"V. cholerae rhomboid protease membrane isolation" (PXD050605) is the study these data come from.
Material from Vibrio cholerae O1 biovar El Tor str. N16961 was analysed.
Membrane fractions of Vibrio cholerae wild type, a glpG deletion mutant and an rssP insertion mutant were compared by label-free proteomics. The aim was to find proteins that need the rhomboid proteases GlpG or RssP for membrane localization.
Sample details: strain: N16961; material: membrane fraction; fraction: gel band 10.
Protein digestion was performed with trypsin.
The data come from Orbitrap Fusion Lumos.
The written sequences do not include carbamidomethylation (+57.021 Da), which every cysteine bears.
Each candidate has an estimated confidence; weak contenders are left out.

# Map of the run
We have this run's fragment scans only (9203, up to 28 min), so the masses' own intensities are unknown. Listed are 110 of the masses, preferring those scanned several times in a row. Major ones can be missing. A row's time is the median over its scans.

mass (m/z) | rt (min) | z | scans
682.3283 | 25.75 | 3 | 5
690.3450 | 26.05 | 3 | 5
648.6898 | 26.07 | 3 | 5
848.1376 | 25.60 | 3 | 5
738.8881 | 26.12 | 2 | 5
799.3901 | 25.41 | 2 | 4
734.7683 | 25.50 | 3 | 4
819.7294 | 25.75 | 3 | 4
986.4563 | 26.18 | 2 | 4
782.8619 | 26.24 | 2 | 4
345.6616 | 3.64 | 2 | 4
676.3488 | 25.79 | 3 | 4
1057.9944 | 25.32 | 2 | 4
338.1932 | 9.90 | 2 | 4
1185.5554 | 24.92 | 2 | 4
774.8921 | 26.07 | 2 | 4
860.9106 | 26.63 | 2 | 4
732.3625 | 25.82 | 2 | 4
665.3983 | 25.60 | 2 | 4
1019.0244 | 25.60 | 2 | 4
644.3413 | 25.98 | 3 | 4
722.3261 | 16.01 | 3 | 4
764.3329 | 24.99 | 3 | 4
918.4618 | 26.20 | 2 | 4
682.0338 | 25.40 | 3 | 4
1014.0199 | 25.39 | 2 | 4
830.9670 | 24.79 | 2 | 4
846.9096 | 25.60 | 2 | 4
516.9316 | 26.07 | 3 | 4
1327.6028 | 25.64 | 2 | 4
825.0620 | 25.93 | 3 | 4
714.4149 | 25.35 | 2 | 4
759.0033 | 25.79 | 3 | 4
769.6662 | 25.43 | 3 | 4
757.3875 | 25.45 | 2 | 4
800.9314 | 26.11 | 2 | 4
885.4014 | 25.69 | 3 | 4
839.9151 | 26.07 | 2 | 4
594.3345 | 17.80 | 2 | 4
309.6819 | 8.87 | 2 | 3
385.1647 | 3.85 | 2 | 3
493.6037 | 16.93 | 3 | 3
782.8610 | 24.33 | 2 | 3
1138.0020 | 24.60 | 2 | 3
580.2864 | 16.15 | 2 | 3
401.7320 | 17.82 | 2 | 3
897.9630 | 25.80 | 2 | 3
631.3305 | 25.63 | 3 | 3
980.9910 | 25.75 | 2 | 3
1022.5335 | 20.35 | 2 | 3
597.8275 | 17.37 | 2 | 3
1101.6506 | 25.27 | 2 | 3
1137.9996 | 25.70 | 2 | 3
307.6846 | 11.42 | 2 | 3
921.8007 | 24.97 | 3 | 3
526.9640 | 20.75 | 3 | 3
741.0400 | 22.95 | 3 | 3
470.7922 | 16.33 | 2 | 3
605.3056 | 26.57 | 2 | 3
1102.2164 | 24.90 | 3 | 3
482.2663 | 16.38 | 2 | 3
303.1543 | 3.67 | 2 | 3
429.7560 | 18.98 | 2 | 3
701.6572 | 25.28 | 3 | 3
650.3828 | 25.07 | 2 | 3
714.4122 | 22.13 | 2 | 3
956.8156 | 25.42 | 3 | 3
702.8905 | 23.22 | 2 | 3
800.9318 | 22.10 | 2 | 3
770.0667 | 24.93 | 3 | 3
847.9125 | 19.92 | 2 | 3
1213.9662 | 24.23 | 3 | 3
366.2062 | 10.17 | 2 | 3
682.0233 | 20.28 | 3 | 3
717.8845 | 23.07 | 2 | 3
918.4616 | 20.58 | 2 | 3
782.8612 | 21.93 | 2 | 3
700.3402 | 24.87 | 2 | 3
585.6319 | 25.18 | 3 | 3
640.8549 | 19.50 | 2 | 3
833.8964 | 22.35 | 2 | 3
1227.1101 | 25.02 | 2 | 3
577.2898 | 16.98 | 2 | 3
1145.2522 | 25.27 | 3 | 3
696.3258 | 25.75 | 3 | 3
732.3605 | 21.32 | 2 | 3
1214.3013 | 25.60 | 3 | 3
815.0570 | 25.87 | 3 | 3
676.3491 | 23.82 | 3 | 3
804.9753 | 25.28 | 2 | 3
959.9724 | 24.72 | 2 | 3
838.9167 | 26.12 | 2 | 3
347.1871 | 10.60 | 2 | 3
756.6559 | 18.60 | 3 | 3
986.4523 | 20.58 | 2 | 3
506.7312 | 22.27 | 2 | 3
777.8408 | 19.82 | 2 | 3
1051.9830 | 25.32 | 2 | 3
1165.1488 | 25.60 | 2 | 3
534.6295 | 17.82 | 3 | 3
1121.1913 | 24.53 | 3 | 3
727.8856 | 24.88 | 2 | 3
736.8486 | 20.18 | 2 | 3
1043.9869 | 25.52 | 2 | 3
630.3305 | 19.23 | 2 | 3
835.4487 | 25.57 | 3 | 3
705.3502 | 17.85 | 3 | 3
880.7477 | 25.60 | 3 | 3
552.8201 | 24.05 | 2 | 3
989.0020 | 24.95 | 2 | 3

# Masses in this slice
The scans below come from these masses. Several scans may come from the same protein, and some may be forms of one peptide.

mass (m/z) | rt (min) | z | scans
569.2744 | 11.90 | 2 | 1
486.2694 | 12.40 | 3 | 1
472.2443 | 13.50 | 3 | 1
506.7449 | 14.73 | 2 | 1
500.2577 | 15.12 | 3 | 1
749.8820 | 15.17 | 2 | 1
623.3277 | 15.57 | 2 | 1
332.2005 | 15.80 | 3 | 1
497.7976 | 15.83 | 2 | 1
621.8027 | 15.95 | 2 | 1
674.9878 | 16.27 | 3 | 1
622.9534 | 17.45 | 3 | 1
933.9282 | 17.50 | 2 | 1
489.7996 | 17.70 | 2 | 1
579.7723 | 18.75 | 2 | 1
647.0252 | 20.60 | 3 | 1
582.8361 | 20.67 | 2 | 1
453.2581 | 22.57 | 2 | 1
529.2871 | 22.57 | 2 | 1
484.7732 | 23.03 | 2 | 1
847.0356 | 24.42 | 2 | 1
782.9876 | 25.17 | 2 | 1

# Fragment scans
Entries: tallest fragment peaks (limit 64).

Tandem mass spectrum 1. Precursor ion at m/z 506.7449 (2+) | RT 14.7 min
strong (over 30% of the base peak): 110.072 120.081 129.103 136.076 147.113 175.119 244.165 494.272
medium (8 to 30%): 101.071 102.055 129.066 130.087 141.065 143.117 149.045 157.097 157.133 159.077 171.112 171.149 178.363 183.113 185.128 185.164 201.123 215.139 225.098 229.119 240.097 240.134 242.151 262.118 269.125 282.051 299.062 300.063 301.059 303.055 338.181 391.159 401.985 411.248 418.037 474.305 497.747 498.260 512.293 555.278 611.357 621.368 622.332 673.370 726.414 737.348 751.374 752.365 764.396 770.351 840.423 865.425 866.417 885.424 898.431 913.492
Peaks accounted for: {"y1 +R": 175.119, "y2 +Y": 338.181, "y4 +GV": 494.272, "y5 +Q": 622.332, "y6 +E": 751.374, "y7 +N": 865.425, "b2 +FN": 262.118, "b3 +E": 391.159, "immonium Q": 101.071, "immonium E": 102.055, "immonium F": 120.081, "immonium Y": 136.076}
Rank 1: FNEQGVYR
Probability correct: 0.99
Next best: n/a
Source protein: DUF2850 domain-containing protein (VC_A0971, Q9KKX9)

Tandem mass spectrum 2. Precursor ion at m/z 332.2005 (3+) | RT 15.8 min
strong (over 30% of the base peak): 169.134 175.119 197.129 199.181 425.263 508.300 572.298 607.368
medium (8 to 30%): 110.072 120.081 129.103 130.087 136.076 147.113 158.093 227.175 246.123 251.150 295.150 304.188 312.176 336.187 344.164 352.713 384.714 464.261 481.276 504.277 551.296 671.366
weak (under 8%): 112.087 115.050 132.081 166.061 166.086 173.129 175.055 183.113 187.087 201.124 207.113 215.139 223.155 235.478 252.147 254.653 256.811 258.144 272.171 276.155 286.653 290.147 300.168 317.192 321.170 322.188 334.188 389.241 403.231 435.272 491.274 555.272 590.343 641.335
Peaks accounted for: {"y1 +R": 175.119, "y2 +H": 312.176, "y3 +I": 425.263, "y4 +M[Oxidation]": 572.298, "y4++": 286.653, "y5 +V": 671.366, "y5++": 336.187, "y6++ +P": 384.714, "y6+++": 256.811, "b2 +LI": 227.175, "y1-NH3": 158.093, "y2-NH3": 295.150, "y4-CH4SO": 508.300, "y4-NH3": 555.272, "y4-CH4SO++": 254.653, "y5-CH4SO": 607.368, "y5-CH4SO++": 304.188, "y6-CH4SO++": 352.713, "a2": 199.181, "int. PVM[Oxidation]": 344.164, "immonium H": 110.072, "immonium R-NH3": 112.087}
Rank 1: LIPVM[Oxidation]IHR
Probability correct: 0.99
Next best: n/a
Source protein: Threonine--tRNA ligase (thrS, Q9KMN7)

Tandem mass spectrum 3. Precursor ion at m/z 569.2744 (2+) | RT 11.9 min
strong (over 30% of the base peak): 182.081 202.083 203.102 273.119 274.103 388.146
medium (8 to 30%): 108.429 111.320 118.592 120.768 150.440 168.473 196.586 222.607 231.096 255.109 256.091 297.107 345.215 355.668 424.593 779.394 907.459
Peaks accounted for: {"y3 +TPK": 345.215, "y7": 779.394, "y8 +Q": 907.459, "b2 +TE": 231.096, "a2": 203.102}
Rank 1: TEQTTTMTPK
Probability correct: 0.90
Next best: n/a
Source protein: Uridine kinase (udk, Q9KT67)

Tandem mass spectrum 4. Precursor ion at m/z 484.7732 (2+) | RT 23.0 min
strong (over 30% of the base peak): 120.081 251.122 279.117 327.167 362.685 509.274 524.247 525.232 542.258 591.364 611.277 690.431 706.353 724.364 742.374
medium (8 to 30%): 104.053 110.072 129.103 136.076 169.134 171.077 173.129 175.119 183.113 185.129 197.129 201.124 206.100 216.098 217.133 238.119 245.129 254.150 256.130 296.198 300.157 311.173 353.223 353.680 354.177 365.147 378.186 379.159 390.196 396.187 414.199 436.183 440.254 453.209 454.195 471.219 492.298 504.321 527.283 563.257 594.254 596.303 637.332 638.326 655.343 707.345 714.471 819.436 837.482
Peaks accounted for: {"y1 +R": 175.119, "y4 +IFG": 492.298, "y5 +V": 591.364, "y6 +V": 690.431, "b2 +MF": 279.117, "b3 +V": 378.186, "a2": 251.122, "immonium M": 104.053, "immonium F": 120.081}
Rank 1: MFVVIFGR
Probability correct: 0.98
Next best: n/a
Source protein: Glutaredoxin (grx, Q9KSW0)

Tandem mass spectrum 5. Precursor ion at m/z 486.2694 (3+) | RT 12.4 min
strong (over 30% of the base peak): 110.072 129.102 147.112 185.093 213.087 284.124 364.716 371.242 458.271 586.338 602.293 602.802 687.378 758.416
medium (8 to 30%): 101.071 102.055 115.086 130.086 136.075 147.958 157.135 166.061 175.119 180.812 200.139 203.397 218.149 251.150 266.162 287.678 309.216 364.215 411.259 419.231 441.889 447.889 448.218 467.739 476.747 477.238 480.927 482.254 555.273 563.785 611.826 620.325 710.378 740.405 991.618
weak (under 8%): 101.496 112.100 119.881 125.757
Peaks accounted for: {"y1 +K": 147.112, "y2 +A": 218.149, "y6": 710.378, "b2 +HK": 266.162, "b8++": 482.254, "b9++ +Y": 563.785, "b10++ +L": 620.325, "y1-H2O": 129.102, "y1-NH3": 130.086, "y2-H2O": 200.139, "b9-NH3++": 555.273, "immonium Q": 101.071, "immonium H": 110.072, "immonium Y": 136.075}
Rank 1: HKKPQQTDYLAK
Probability correct: 0.99
Next best: n/a
Source protein: LysM domain-containing protein (VC_2567, Q9KP12)

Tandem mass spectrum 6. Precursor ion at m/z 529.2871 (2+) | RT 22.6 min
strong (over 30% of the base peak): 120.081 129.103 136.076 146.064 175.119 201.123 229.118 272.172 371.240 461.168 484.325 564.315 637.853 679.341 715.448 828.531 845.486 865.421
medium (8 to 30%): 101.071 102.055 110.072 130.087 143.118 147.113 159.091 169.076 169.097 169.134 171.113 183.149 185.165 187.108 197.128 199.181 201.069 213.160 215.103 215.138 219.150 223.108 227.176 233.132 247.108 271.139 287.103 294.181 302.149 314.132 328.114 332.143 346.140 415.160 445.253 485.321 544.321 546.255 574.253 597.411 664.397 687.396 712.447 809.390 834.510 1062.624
Peaks accounted for: {"y1 +R": 175.119, "y2 +P": 272.172, "y3 +V": 371.240, "y4 +I": 484.325, "y5 +I": 597.411, "b3 +[Gln->pyro-Glu]-QYA": 346.140, "b4 +D": 461.168, "b5 +I": 574.253, "a2": 247.108, "a5": 546.255, "immonium Q": 101.071, "immonium Y": 136.076}
Rank 1: [Gln->pyro-Glu]-QYADIIVPR
Probability correct: 0.99
Next best: n/a
Source protein: Uridine kinase (udk, Q9KT67)

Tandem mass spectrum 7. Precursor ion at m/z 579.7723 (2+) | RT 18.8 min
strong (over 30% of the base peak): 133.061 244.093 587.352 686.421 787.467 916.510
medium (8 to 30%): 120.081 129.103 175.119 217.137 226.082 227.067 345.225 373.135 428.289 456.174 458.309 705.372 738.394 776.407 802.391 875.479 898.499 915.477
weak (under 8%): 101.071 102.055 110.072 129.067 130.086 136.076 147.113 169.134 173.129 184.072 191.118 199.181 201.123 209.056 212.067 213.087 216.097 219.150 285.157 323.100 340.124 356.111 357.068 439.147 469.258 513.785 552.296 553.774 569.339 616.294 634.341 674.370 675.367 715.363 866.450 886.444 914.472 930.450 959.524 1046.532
Peaks accounted for: {"y1 +R": 175.119, "y3 +FF": 469.258, "y4 +M[Oxidation]": 616.294, "y5 +V": 715.363, "y6 +S": 802.391, "y7 +Q": 930.450, "y4-CH4SO": 552.296, "y6-CH4SO": 738.394, "y7-CH4SO": 866.450, "b2-NH3": 212.067, "b3-NH3": 340.124, "immonium Q": 101.071, "immonium F": 120.081}
Rank 1: NNQSVM[Oxidation]FFR
Probability correct: 0.90
Next best: n/a
Source protein: LysM domain-containing protein (VC_2567, Q9KP12)
Further peaks fit a co-eluting peptide: DQETVEIGLR [z=2] - b2 244.093, y3 345.225, b3 373.135, y4 458.309, y5 587.352, y6 686.421, y7 787.467, y8 916.510

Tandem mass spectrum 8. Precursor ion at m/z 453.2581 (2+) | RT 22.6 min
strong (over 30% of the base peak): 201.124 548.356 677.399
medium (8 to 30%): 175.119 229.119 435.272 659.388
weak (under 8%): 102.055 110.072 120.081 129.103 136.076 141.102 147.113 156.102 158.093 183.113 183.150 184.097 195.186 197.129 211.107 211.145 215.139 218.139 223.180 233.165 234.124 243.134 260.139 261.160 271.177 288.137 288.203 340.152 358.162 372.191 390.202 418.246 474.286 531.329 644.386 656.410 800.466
Peaks accounted for: {"y1 +R": 175.119, "y2 +I": 288.203, "y3 +F": 435.272, "y4 +I": 548.356, "y5 +E": 677.399, "b2 +DL": 229.119, "b3 +E": 358.162, "y1-NH3": 158.093, "y2-NH3": 271.177, "y3-NH3": 418.246, "y4-NH3": 531.329, "y5-H2O": 659.388, "b2-H2O": 211.107, "b3-H2O": 340.152, "a2": 201.124, "int. LE-CO": 215.139, "int. IF-CO": 233.165, "int. LE": 243.134, "int. IF": 261.160, "int. EIF-H2O": 372.191, "int. EIF": 390.202, "immonium E": 102.055, "immonium F": 120.081}
Rank 1: DLEIFIR
Probability correct: 0.99
Next best: n/a
Source protein: Threonine--tRNA ligase (thrS, Q9KMN7)

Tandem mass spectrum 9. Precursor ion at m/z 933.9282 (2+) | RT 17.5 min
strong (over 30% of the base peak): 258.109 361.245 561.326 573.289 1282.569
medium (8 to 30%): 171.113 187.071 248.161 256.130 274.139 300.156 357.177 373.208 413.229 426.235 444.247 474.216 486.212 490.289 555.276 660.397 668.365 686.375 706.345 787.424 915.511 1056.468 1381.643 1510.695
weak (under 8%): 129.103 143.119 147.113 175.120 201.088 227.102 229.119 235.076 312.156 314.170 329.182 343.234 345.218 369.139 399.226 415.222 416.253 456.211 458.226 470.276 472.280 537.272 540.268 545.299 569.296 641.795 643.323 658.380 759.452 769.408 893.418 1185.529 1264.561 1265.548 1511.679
Peaks accounted for: {"y1 +R": 175.120, "y3 +HT": 413.229, "y5 +TE": 643.323, "y7 +SY": 893.418, "y8 +Y": 1056.468, "y9 +E": 1185.529, "y10 +P": 1282.569, "y10++": 641.795, "y11 +V": 1381.643, "y12 +E": 1510.695, "b2 +GE": 187.071, "b3 +A": 258.109, "b4 +V": 357.177, "b5 +E": 486.212, "y10-H2O": 1264.561, "y10-NH3": 1265.548, "a4": 329.182, "a5": 458.226, "int. EAV": 300.156, "int. AVEV": 399.226}
Rank 1: GEAVEVPEYSYTEHTR
Probability correct: 0.99
Next best: n/a
Source protein: Uridine kinase (udk, Q9KT67)

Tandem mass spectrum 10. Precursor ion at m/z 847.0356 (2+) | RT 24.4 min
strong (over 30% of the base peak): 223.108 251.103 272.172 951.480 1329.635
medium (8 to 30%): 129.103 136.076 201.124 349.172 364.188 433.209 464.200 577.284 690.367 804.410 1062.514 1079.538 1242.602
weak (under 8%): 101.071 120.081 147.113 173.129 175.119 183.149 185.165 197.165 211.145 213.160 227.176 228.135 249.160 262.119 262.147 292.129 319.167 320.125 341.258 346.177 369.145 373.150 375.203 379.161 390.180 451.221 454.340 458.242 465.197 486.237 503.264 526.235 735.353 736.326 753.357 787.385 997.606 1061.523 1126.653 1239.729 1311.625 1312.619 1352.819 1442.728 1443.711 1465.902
Peaks accounted for: {"y1 +R": 175.119, "y2 +P": 272.172, "y9": 997.606, "y10 +E": 1126.653, "y11 +L": 1239.729, "y12 +I": 1352.819, "y13 +I": 1465.902, "b3 +KVI": 341.258, "b4 +I": 454.340, "b2-NH3": 211.145}
Rank 1: KVIILEGILLLTDPR
Probability correct: 0.90
Next best: n/a
Source protein: Uridine kinase (udk, Q9KT67)
Further peaks fit a co-eluting peptide: SYISYQFNLLDSDK [z=2] - y1 147.113, b2 251.103, y3 349.172, b3 364.188, b4 451.221, y4 464.200, y5 577.284, y6 690.367, y7 804.410, y8 951.480, y9 1079.538, y10 1242.602, y11 1329.635, y12 1442.728

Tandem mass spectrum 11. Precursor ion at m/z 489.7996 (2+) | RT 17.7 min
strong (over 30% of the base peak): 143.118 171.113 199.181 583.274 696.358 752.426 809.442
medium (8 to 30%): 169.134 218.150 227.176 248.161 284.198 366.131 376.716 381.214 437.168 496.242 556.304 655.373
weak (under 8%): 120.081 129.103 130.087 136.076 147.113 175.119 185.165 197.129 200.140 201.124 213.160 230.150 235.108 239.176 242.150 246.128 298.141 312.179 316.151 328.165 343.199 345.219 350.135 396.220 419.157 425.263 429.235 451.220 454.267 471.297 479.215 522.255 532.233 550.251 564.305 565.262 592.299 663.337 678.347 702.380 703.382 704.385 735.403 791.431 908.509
Compared with scan 2, the neutral mass is about 16.00 Da lighter. The peaks in common include scan 2's b2, y1, y2 and y3. Moved by the same mass, divided by the ion's charge: scan 2's y4 to 556.304, y5 to 655.373, y6++ to 376.716.
Peaks accounted for: {"y1 +R": 175.119, "y2 +H": 312.179, "y3 +I": 425.263, "y4 +M": 556.304, "y5 +V": 655.373, "y6 +P": 752.426, "y6++": 376.716, "b2 +LI": 227.176, "y6-NH3": 735.403, "a2": 199.181}
Rank 1: LIPVMIHR
Probability correct: 0.99
Next best: n/a
Source protein: Threonine--tRNA ligase (thrS, Q9KMN7)

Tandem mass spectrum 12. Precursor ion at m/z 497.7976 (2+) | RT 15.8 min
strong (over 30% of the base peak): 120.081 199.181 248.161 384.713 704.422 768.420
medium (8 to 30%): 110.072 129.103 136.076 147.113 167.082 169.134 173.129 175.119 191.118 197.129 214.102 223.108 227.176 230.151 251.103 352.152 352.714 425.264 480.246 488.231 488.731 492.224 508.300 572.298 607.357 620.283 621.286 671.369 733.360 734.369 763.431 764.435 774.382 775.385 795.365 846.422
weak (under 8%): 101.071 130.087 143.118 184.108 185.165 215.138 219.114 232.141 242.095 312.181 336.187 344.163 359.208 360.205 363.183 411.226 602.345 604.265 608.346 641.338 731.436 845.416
The same neutral mass as scan 2, at another charge and at about the same time. Shared peaks include that scan's b2, y1, y2, y3, y4, y5, y5++ and y6++.
Peaks accounted for: {"y1 +R": 175.119, "y2 +H": 312.181, "y3 +I": 425.264, "y4 +M[Oxidation]": 572.298, "y5 +V": 671.369, "y5++": 336.187, "y6 +P": 768.420, "y6++": 384.713, "b2 +LI": 227.176, "y4-CH4SO": 508.300, "y6-CH4SO": 704.422, "y6-CH4SO++": 352.714, "a2": 199.181, "int. PVM[Oxidation]": 344.163, "immonium H": 110.072}
Rank 1: LIPVM[Oxidation]IHR
Probability correct: 0.99
Next best: n/a
Source protein: Threonine--tRNA ligase (thrS, Q9KMN7)

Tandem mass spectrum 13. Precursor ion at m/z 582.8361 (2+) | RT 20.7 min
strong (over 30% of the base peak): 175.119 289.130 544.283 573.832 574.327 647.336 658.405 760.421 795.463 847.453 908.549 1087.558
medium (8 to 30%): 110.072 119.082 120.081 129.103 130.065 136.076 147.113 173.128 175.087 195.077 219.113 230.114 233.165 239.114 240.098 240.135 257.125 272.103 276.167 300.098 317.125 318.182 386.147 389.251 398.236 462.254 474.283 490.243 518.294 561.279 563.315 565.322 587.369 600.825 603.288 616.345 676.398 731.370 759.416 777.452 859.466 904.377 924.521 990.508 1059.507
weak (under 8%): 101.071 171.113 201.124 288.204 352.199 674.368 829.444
Peaks accounted for: {"y1 +R": 175.119, "y2 +L": 288.204, "y3 +W": 474.283, "y4 +L": 587.369, "y5 +A": 658.405, "y6 +H": 795.463, "y6++": 398.236, "y7 +L": 908.549, "b2 +QQ": 257.125, "b2-H2O": 239.114, "b2-NH3": 240.098, "b3-H2O": 352.199, "b4-NH3": 490.243, "b5-NH3": 561.279, "b6-NH3": 674.368, "b7-H2O": 859.466, "a1": 101.071, "precursor-H2O++": 573.832, "precursor-NH3++": 574.327, "immonium H": 110.072}
Rank 1: QQLHALWLR
Probability correct: 0.99
Next best: n/a
Source protein: LysM domain-containing protein (VC_2567, Q9KP12)

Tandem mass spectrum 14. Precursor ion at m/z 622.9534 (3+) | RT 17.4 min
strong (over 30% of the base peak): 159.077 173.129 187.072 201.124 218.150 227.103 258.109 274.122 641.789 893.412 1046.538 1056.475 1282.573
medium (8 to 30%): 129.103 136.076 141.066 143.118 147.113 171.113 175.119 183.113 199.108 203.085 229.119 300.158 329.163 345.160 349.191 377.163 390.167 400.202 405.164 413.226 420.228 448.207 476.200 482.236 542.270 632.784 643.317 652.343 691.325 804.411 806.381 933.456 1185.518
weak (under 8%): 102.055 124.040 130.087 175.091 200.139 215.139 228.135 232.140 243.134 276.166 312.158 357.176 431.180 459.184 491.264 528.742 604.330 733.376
Same neutral mass as scan 9, in a different charge state and at about the same time. Recurring here: scan 9's y1, y3, y5, y7, y8, y9, y10 and y10++.
Peaks accounted for: {"y1 +R": 175.119, "y2 +T": 276.166, "y3 +H": 413.226, "y4 +E": 542.270, "y5 +T": 643.317, "y6 +Y": 806.381, "y7 +S": 893.412, "y8 +Y": 1056.475, "y8++": 528.742, "y9 +E": 1185.518, "y10 +P": 1282.573, "y10++": 641.789, "y11++ +V": 691.325, "b2 +GE": 187.072, "b3 +A": 258.109, "b4 +V": 357.176, "y10-H2O++": 632.784, "a2": 159.077, "int. AV-CO": 143.118, "int. AV": 171.113, "int. PE-CO": 199.108, "int. PE": 227.103, "int. VE": 229.119, "int. EAV": 300.158, "int. PEY": 390.167, "immonium E": 102.055, "immonium Y": 136.076}
Rank 1: GEAVEVPEYSYTEHTR
Probability correct: 0.99
Next best: n/a
Source protein: Uridine kinase (udk, Q9KT67)
Further peaks fit a co-eluting peptide: TVLEAENLTEK [z=2] - y1 147.113, b2 201.124, y5 604.330, y6 733.376, y7 804.411, y8 933.456, y9 1046.538

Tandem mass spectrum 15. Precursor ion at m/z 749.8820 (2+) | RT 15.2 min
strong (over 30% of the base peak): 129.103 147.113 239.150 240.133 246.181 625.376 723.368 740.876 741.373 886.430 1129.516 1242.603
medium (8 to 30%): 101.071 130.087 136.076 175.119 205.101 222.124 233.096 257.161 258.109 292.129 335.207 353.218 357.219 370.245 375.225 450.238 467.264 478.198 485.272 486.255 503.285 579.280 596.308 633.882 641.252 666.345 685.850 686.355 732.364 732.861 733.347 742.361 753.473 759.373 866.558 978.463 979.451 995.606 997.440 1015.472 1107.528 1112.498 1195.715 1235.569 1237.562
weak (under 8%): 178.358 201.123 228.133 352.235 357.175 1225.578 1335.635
Peaks accounted for: {"y1 +K": 147.113, "y2 +V": 246.181, "y3 +E": 375.225, "y4 +Q": 503.285, "y5 +Y": 666.345, "y6 +G": 723.368, "y7 +Y": 886.430, "y8 +E": 1015.472, "y9 +N": 1129.516, "y10 +L": 1242.603, "y11++ +K": 685.850, "b2 +QK": 257.161, "b3 +L": 370.245, "y1-H2O": 129.103, "y1-NH3": 130.087, "y4-H2O": 485.272, "y4-NH3": 486.255, "y9-NH3": 1112.498, "y10-NH3": 1225.578, "b2-H2O": 239.150, "b2-NH3": 240.133, "b3-H2O": 352.235, "b3-NH3": 353.218, "b4-NH3": 467.264, "b5-NH3": 596.308, "b6-NH3": 759.373, "b8-H2O": 978.463, "b8-NH3": 979.451, "b10-H2O": 1235.569, "b11-NH3": 1335.635, "a1": 101.071, "precursor-H2O++": 740.876, "precursor-NH3++": 741.373, "int. LN": 228.133, "int. QE": 258.109, "int. YQ": 292.129, "int. LNE": 357.175, "int. GYQE": 478.198, "immonium Y": 136.076, "y11++ 13C": 686.355}
Rank 1: QKLNEYGYQEVK
Probability correct: 0.99
Next best: n/a
Source protein: Threonine--tRNA ligase (thrS, Q9KMN7)

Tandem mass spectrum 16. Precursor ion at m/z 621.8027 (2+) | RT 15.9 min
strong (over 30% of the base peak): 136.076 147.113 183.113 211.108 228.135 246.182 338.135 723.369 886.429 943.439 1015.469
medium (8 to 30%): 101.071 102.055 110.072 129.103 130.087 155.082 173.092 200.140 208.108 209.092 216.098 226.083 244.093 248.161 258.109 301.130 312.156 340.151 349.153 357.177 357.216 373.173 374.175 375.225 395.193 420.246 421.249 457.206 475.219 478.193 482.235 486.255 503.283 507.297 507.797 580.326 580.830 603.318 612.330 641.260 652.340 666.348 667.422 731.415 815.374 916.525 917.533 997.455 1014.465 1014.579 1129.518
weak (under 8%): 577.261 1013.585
Against scan 15, this peptide measures about 256.16 Da lighter. The peaks in common include that scan's y2, y3, y4, y5, y6, y7, y8 and y9.
Peaks accounted for: {"y1 +K": 147.113, "y2 +V": 246.182, "y3 +E": 375.225, "y4 +Q": 503.283, "y5 +Y": 666.348, "y6 +G": 723.369, "y7 +Y": 886.429, "y8 +E": 1015.469, "y9 +N": 1129.518, "b2 +LN": 228.135, "b3 +E": 357.177, "b5 +YG": 577.261, "y1-H2O": 129.103, "y1-NH3": 130.087, "y3-H2O": 357.216, "y4-NH3": 486.255, "y8-H2O": 997.455, "b2-NH3": 211.108, "b3-NH3": 340.151, "a2": 200.140, "int. NE-CO": 216.098, "int. NE-H2O": 226.083, "int. NE": 244.093, "int. QE": 258.109, "int. GYQ": 349.153, "int. GYQE": 478.193, "immonium Q": 101.071, "immonium E": 102.055, "immonium Y": 136.076}
Rank 1: LNEYGYQEVK
Probability correct: 0.99
Next best: n/a
Source protein: Threonine--tRNA ligase (thrS, Q9KMN7)

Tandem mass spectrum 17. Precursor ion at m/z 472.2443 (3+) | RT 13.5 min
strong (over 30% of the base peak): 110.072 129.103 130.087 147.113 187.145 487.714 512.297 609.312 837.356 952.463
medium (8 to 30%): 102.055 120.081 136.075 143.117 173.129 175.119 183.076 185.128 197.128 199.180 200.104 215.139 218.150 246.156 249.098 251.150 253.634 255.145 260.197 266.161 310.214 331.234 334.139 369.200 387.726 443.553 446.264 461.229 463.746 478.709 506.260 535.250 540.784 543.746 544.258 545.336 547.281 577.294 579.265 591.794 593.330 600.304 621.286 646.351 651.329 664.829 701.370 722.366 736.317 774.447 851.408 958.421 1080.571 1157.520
Peaks accounted for: no ion series assigned
Rank 1: no peptide assigned
Part of the spectrum fits: AQHKTEEFDAIK [z=3] - y1 147.113, b2 200.104, y2 260.197, y3 331.234, y4 446.264, y5 593.330, y8 952.463, b10 1157.520

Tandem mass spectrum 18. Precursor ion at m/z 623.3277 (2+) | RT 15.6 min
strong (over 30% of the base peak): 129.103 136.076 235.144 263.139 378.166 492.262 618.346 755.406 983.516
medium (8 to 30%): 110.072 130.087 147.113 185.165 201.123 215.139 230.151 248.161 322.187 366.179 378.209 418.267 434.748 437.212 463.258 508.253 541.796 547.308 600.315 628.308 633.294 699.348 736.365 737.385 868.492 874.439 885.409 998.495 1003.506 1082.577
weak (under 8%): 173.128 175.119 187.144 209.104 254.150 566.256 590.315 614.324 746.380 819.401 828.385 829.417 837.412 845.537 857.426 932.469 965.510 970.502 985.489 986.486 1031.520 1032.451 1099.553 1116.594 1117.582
Peaks accounted for: {"y1 +K": 147.113, "y2 +T": 248.161, "y4 +GI": 418.267, "y5 +E": 547.308, "y6 +A": 618.346, "y7 +H": 755.406, "y7++": 378.209, "y8 +I": 868.492, "y8++": 434.748, "y9 +D": 983.516, "y9++": 492.262, "y10 +V": 1082.577, "y10++": 541.796, "b2 +YV": 263.139, "b3 +D": 378.166, "b5 +IH": 628.308, "b6 +A": 699.348, "b7 +E": 828.385, "b8 +G": 885.409, "b9 +I": 998.495, "b10 +T": 1099.553, "y1-H2O": 129.103, "y1-NH3": 130.087, "y2-H2O": 230.151, "y9-H2O": 965.510, "a2": 235.144, "a5": 600.315, "a9": 970.502, "precursor-H2O++": 614.324, "int. IT-CO": 187.144, "int. HA": 209.104, "int. IT": 215.139, "int. IHA": 322.187, "int. DIH": 366.179, "int. DIHA": 437.212, "immonium H": 110.072, "immonium Y": 136.076}
Rank 1: YVDIHAEGITK
Probability correct: 0.99
Next best: n/a
Source protein: Glutaredoxin (grx, Q9KSW0)

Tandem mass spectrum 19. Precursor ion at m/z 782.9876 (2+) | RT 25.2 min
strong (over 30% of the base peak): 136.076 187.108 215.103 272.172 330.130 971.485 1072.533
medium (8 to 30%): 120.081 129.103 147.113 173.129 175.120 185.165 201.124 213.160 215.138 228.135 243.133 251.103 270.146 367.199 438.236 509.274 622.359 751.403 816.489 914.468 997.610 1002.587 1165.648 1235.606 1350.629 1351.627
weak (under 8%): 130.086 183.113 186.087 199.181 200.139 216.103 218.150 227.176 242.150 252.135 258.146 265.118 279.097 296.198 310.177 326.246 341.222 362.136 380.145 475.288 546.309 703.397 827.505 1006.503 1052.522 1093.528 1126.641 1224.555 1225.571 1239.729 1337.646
Compared with scan 10, this peptide measures about 128.10 Da lighter. The peaks in common include scan 10's y1, y2, y9, y10 and y11. Moved by the same mass: scan 10's b3 to 213.160 (b2 here), b4 to 326.246 (b3 here).
Peaks accounted for: {"y1 +R": 175.120, "y2 +P": 272.172, "y7": 827.505, "y9 +GI": 997.610, "y10 +E": 1126.641, "y11 +L": 1239.729, "b2 +VI": 213.160, "b3 +I": 326.246, "a2": 185.165}
Rank 1: VIILEGILLLTDPR
Probability correct: 0.90
Next best: n/a
Source protein: Uridine kinase (udk, Q9KT67)
Further peaks fit a co-eluting peptide: DVDYTGYELAAGYK [z=2] - y1 147.113, b2 215.103, y2 310.177, b3 330.130, y3 367.199, y4 438.236, y5 509.274, y6 622.359, y7 751.403, y8 914.468, y9 971.485, y10 1072.533, y11 1235.606, y12 1350.629

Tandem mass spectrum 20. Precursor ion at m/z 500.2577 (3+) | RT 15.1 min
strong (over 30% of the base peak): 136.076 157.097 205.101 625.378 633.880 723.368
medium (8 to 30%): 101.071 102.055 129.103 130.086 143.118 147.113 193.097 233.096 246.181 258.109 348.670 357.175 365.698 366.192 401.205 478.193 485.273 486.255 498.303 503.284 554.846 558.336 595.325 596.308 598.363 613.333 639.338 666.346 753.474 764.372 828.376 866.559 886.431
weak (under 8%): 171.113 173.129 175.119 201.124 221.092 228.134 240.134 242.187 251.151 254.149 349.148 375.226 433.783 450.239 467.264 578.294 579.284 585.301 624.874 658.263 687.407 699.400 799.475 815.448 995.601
Same neutral mass as scan 15, in a different charge state and at about the same time. Recurring here: scan 15's y1, y2, y3, y4, y5, y6 and y7.
Peaks accounted for: {"y1 +K": 147.113, "y2 +V": 246.181, "y3 +E": 375.226, "y4 +Q": 503.284, "y5 +Y": 666.346, "y6 +G": 723.368, "y7 +Y": 886.431, "b5": 613.333, "y1-H2O": 129.103, "y1-NH3": 130.086, "y4-H2O": 485.273, "y4-NH3": 486.255, "b2-NH3": 240.134, "b4-NH3": 467.264, "b5-H2O": 595.325, "b5-NH3": 596.308, "a1": 101.071, "int. GYQ": 349.148, "int. LNE": 357.175, "int. GYQE": 478.193, "immonium E": 102.055, "immonium Y": 136.076}
Rank 1: QKLNEYGYQEVK
Probability correct: 0.99
Next best: n/a
Source protein: Threonine--tRNA ligase (thrS, Q9KMN7)

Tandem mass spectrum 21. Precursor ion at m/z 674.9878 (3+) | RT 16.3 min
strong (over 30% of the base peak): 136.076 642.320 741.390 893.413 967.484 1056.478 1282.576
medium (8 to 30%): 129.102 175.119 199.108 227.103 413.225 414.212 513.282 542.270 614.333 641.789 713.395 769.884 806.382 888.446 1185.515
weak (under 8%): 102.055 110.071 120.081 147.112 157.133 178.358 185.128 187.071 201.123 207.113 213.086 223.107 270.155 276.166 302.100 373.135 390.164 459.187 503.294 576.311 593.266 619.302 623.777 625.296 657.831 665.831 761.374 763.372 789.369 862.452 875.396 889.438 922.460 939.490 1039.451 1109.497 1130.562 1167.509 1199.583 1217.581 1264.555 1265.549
Against scan 9, this peptide measures about 156.10 Da heavier. Shared peaks include scan 9's y1, y3, y7, y8, y9, y10 and y10++. Shifted by that mass: scan 9's b3 to 414.212 (b4 here), b4 to 513.282 (b5 here), b5 to 642.320 (b6 here).
Peaks accounted for: {"y1 +R": 175.119, "y2 +T": 276.166, "y3 +H": 413.225, "y3++": 207.113, "y4 +E": 542.270, "y6 +YT": 806.382, "y7 +S": 893.413, "y8 +Y": 1056.478, "y9 +E": 1185.515, "y9++": 593.266, "y10 +P": 1282.576, "y10++": 641.789, "b4": 414.212, "b5 +V": 513.282, "b6 +E": 642.320, "b7 +V": 741.390, "b9 +PE": 967.484, "b10 +Y": 1130.562, "b11 +S": 1217.581, "y7-H2O": 875.396, "y8-NH3": 1039.451, "y9-H2O": 1167.509, "y10-H2O": 1264.555, "y10-NH3": 1265.549, "b6-NH3": 625.296, "b11-H2O": 1199.583, "a7": 713.395, "a9": 939.490, "int. GE": 187.071, "int. PE-CO": 199.108, "int. PE": 227.103, "int. PEY": 390.164, "immonium E": 102.055, "immonium H": 110.071, "immonium Y": 136.076}
Rank 1: RGEAVEVPEYSYTEHTR
Probability correct: 0.99
Next best: n/a
Source protein: Uridine kinase (udk, Q9KT67)

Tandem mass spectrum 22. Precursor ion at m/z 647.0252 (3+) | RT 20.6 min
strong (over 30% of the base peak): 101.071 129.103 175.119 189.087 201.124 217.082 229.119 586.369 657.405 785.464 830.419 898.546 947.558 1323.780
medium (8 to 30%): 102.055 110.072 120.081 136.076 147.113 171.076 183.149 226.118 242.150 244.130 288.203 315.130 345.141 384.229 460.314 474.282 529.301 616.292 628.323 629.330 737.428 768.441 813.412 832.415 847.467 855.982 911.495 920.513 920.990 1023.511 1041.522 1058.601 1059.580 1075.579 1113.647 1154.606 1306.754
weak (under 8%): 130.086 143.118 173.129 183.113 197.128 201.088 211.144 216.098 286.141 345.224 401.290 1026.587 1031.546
Peaks accounted for: {"y1 +R": 175.119, "y2 +I": 288.203, "y3 +L": 401.290, "y5 +GQ": 586.369, "y6 +A": 657.405, "y7 +Q": 785.464, "y8 +I": 898.546, "y10 +SQ": 1113.647, "y12 +PL": 1323.780, "y16++": 855.982, "y17++ +E": 920.513, "b2 +VE": 229.119, "b3 +G": 286.141, "b6 +SDK": 616.292, "b10": 1041.522, "b11 +I": 1154.606, "y7-NH3": 768.441, "y12-NH3": 1306.754, "y16-NH3++": 847.467, "y17-H2O++": 911.495, "b10-H2O": 1023.511, "a2": 201.124, "int. PL-CO": 183.149, "int. PL": 211.144, "int. SQ": 216.098, "int. QI": 242.150, "int. DK": 244.130, "immonium Q": 101.071, "immonium E": 102.055}
Rank 1: VEGSDKPLSQIQAGQLIR
Probability correct: 0.99
Next best: n/a
Source protein: LysM domain-containing protein (VC_2567, Q9KP12)

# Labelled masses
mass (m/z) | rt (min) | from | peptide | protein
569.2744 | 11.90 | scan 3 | TEQTTTMTPK | udk
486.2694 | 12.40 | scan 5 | HKKPQQTDYLAK | LysM domain-containing protein (Q9KP12)
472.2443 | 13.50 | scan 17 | unknown | -
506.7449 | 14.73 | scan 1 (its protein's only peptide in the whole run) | FNEQGVYR | DUF2850 domain-containing protein (Q9KKX9) (rests on one peptide)
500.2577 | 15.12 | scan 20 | QKLNEYGYQEVK | thrS
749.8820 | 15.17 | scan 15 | QKLNEYGYQEVK | thrS
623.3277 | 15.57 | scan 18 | YVDIHAEGITK | grx
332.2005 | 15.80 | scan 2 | LIPVM[Oxidation]IHR | thrS
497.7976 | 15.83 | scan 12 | LIPVM[Oxidation]IHR | thrS
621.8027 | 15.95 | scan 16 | LNEYGYQEVK | thrS
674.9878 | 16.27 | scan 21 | RGEAVEVPEYSYTEHTR | udk
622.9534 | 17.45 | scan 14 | GEAVEVPEYSYTEHTR | udk
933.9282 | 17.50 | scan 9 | GEAVEVPEYSYTEHTR | udk
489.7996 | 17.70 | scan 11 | LIPVMIHR | thrS
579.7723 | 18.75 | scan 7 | NNQSVM[Oxidation]FFR | LysM domain-containing protein (Q9KP12)
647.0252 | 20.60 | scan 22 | VEGSDKPLSQIQAGQLIR | LysM domain-containing protein (Q9KP12)
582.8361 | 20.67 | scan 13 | QQLHALWLR | LysM domain-containing protein (Q9KP12)
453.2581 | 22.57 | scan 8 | DLEIFIR | thrS
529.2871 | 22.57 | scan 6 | [Gln->pyro-Glu]-QYADIIVPR | udk
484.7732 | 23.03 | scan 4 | MFVVIFGR | grx
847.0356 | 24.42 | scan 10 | KVIILEGILLLTDPR | udk
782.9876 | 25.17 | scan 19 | VIILEGILLLTDPR | udk

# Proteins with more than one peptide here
- Scans 2, 8, 11, 12, 15, 16 and 20: 4 peptides of Threonine--tRNA ligase (thrS, Q9KMN7). These scans cover residues 277-295 and 506-513 of its 642 residues.
- Scans 3, 6, 9, 10, 14, 19 and 21: 6 peptides of Uridine kinase (udk, Q9KT67). These scans cover residues 85-126 and 184-192 of its 213 residues.
- Scans 4 and 18: 2 peptides of Glutaredoxin (grx, Q9KSW0). These scans cover residues 1-8 and 35-45 of its 87 residues.
- Scans 5, 7, 13 and 22: 4 peptides of LysM domain-containing protein (VC_2567, Q9KP12). These scans cover residues 7-18, 33-41, 138-155 and 172-180 of its 190 residues.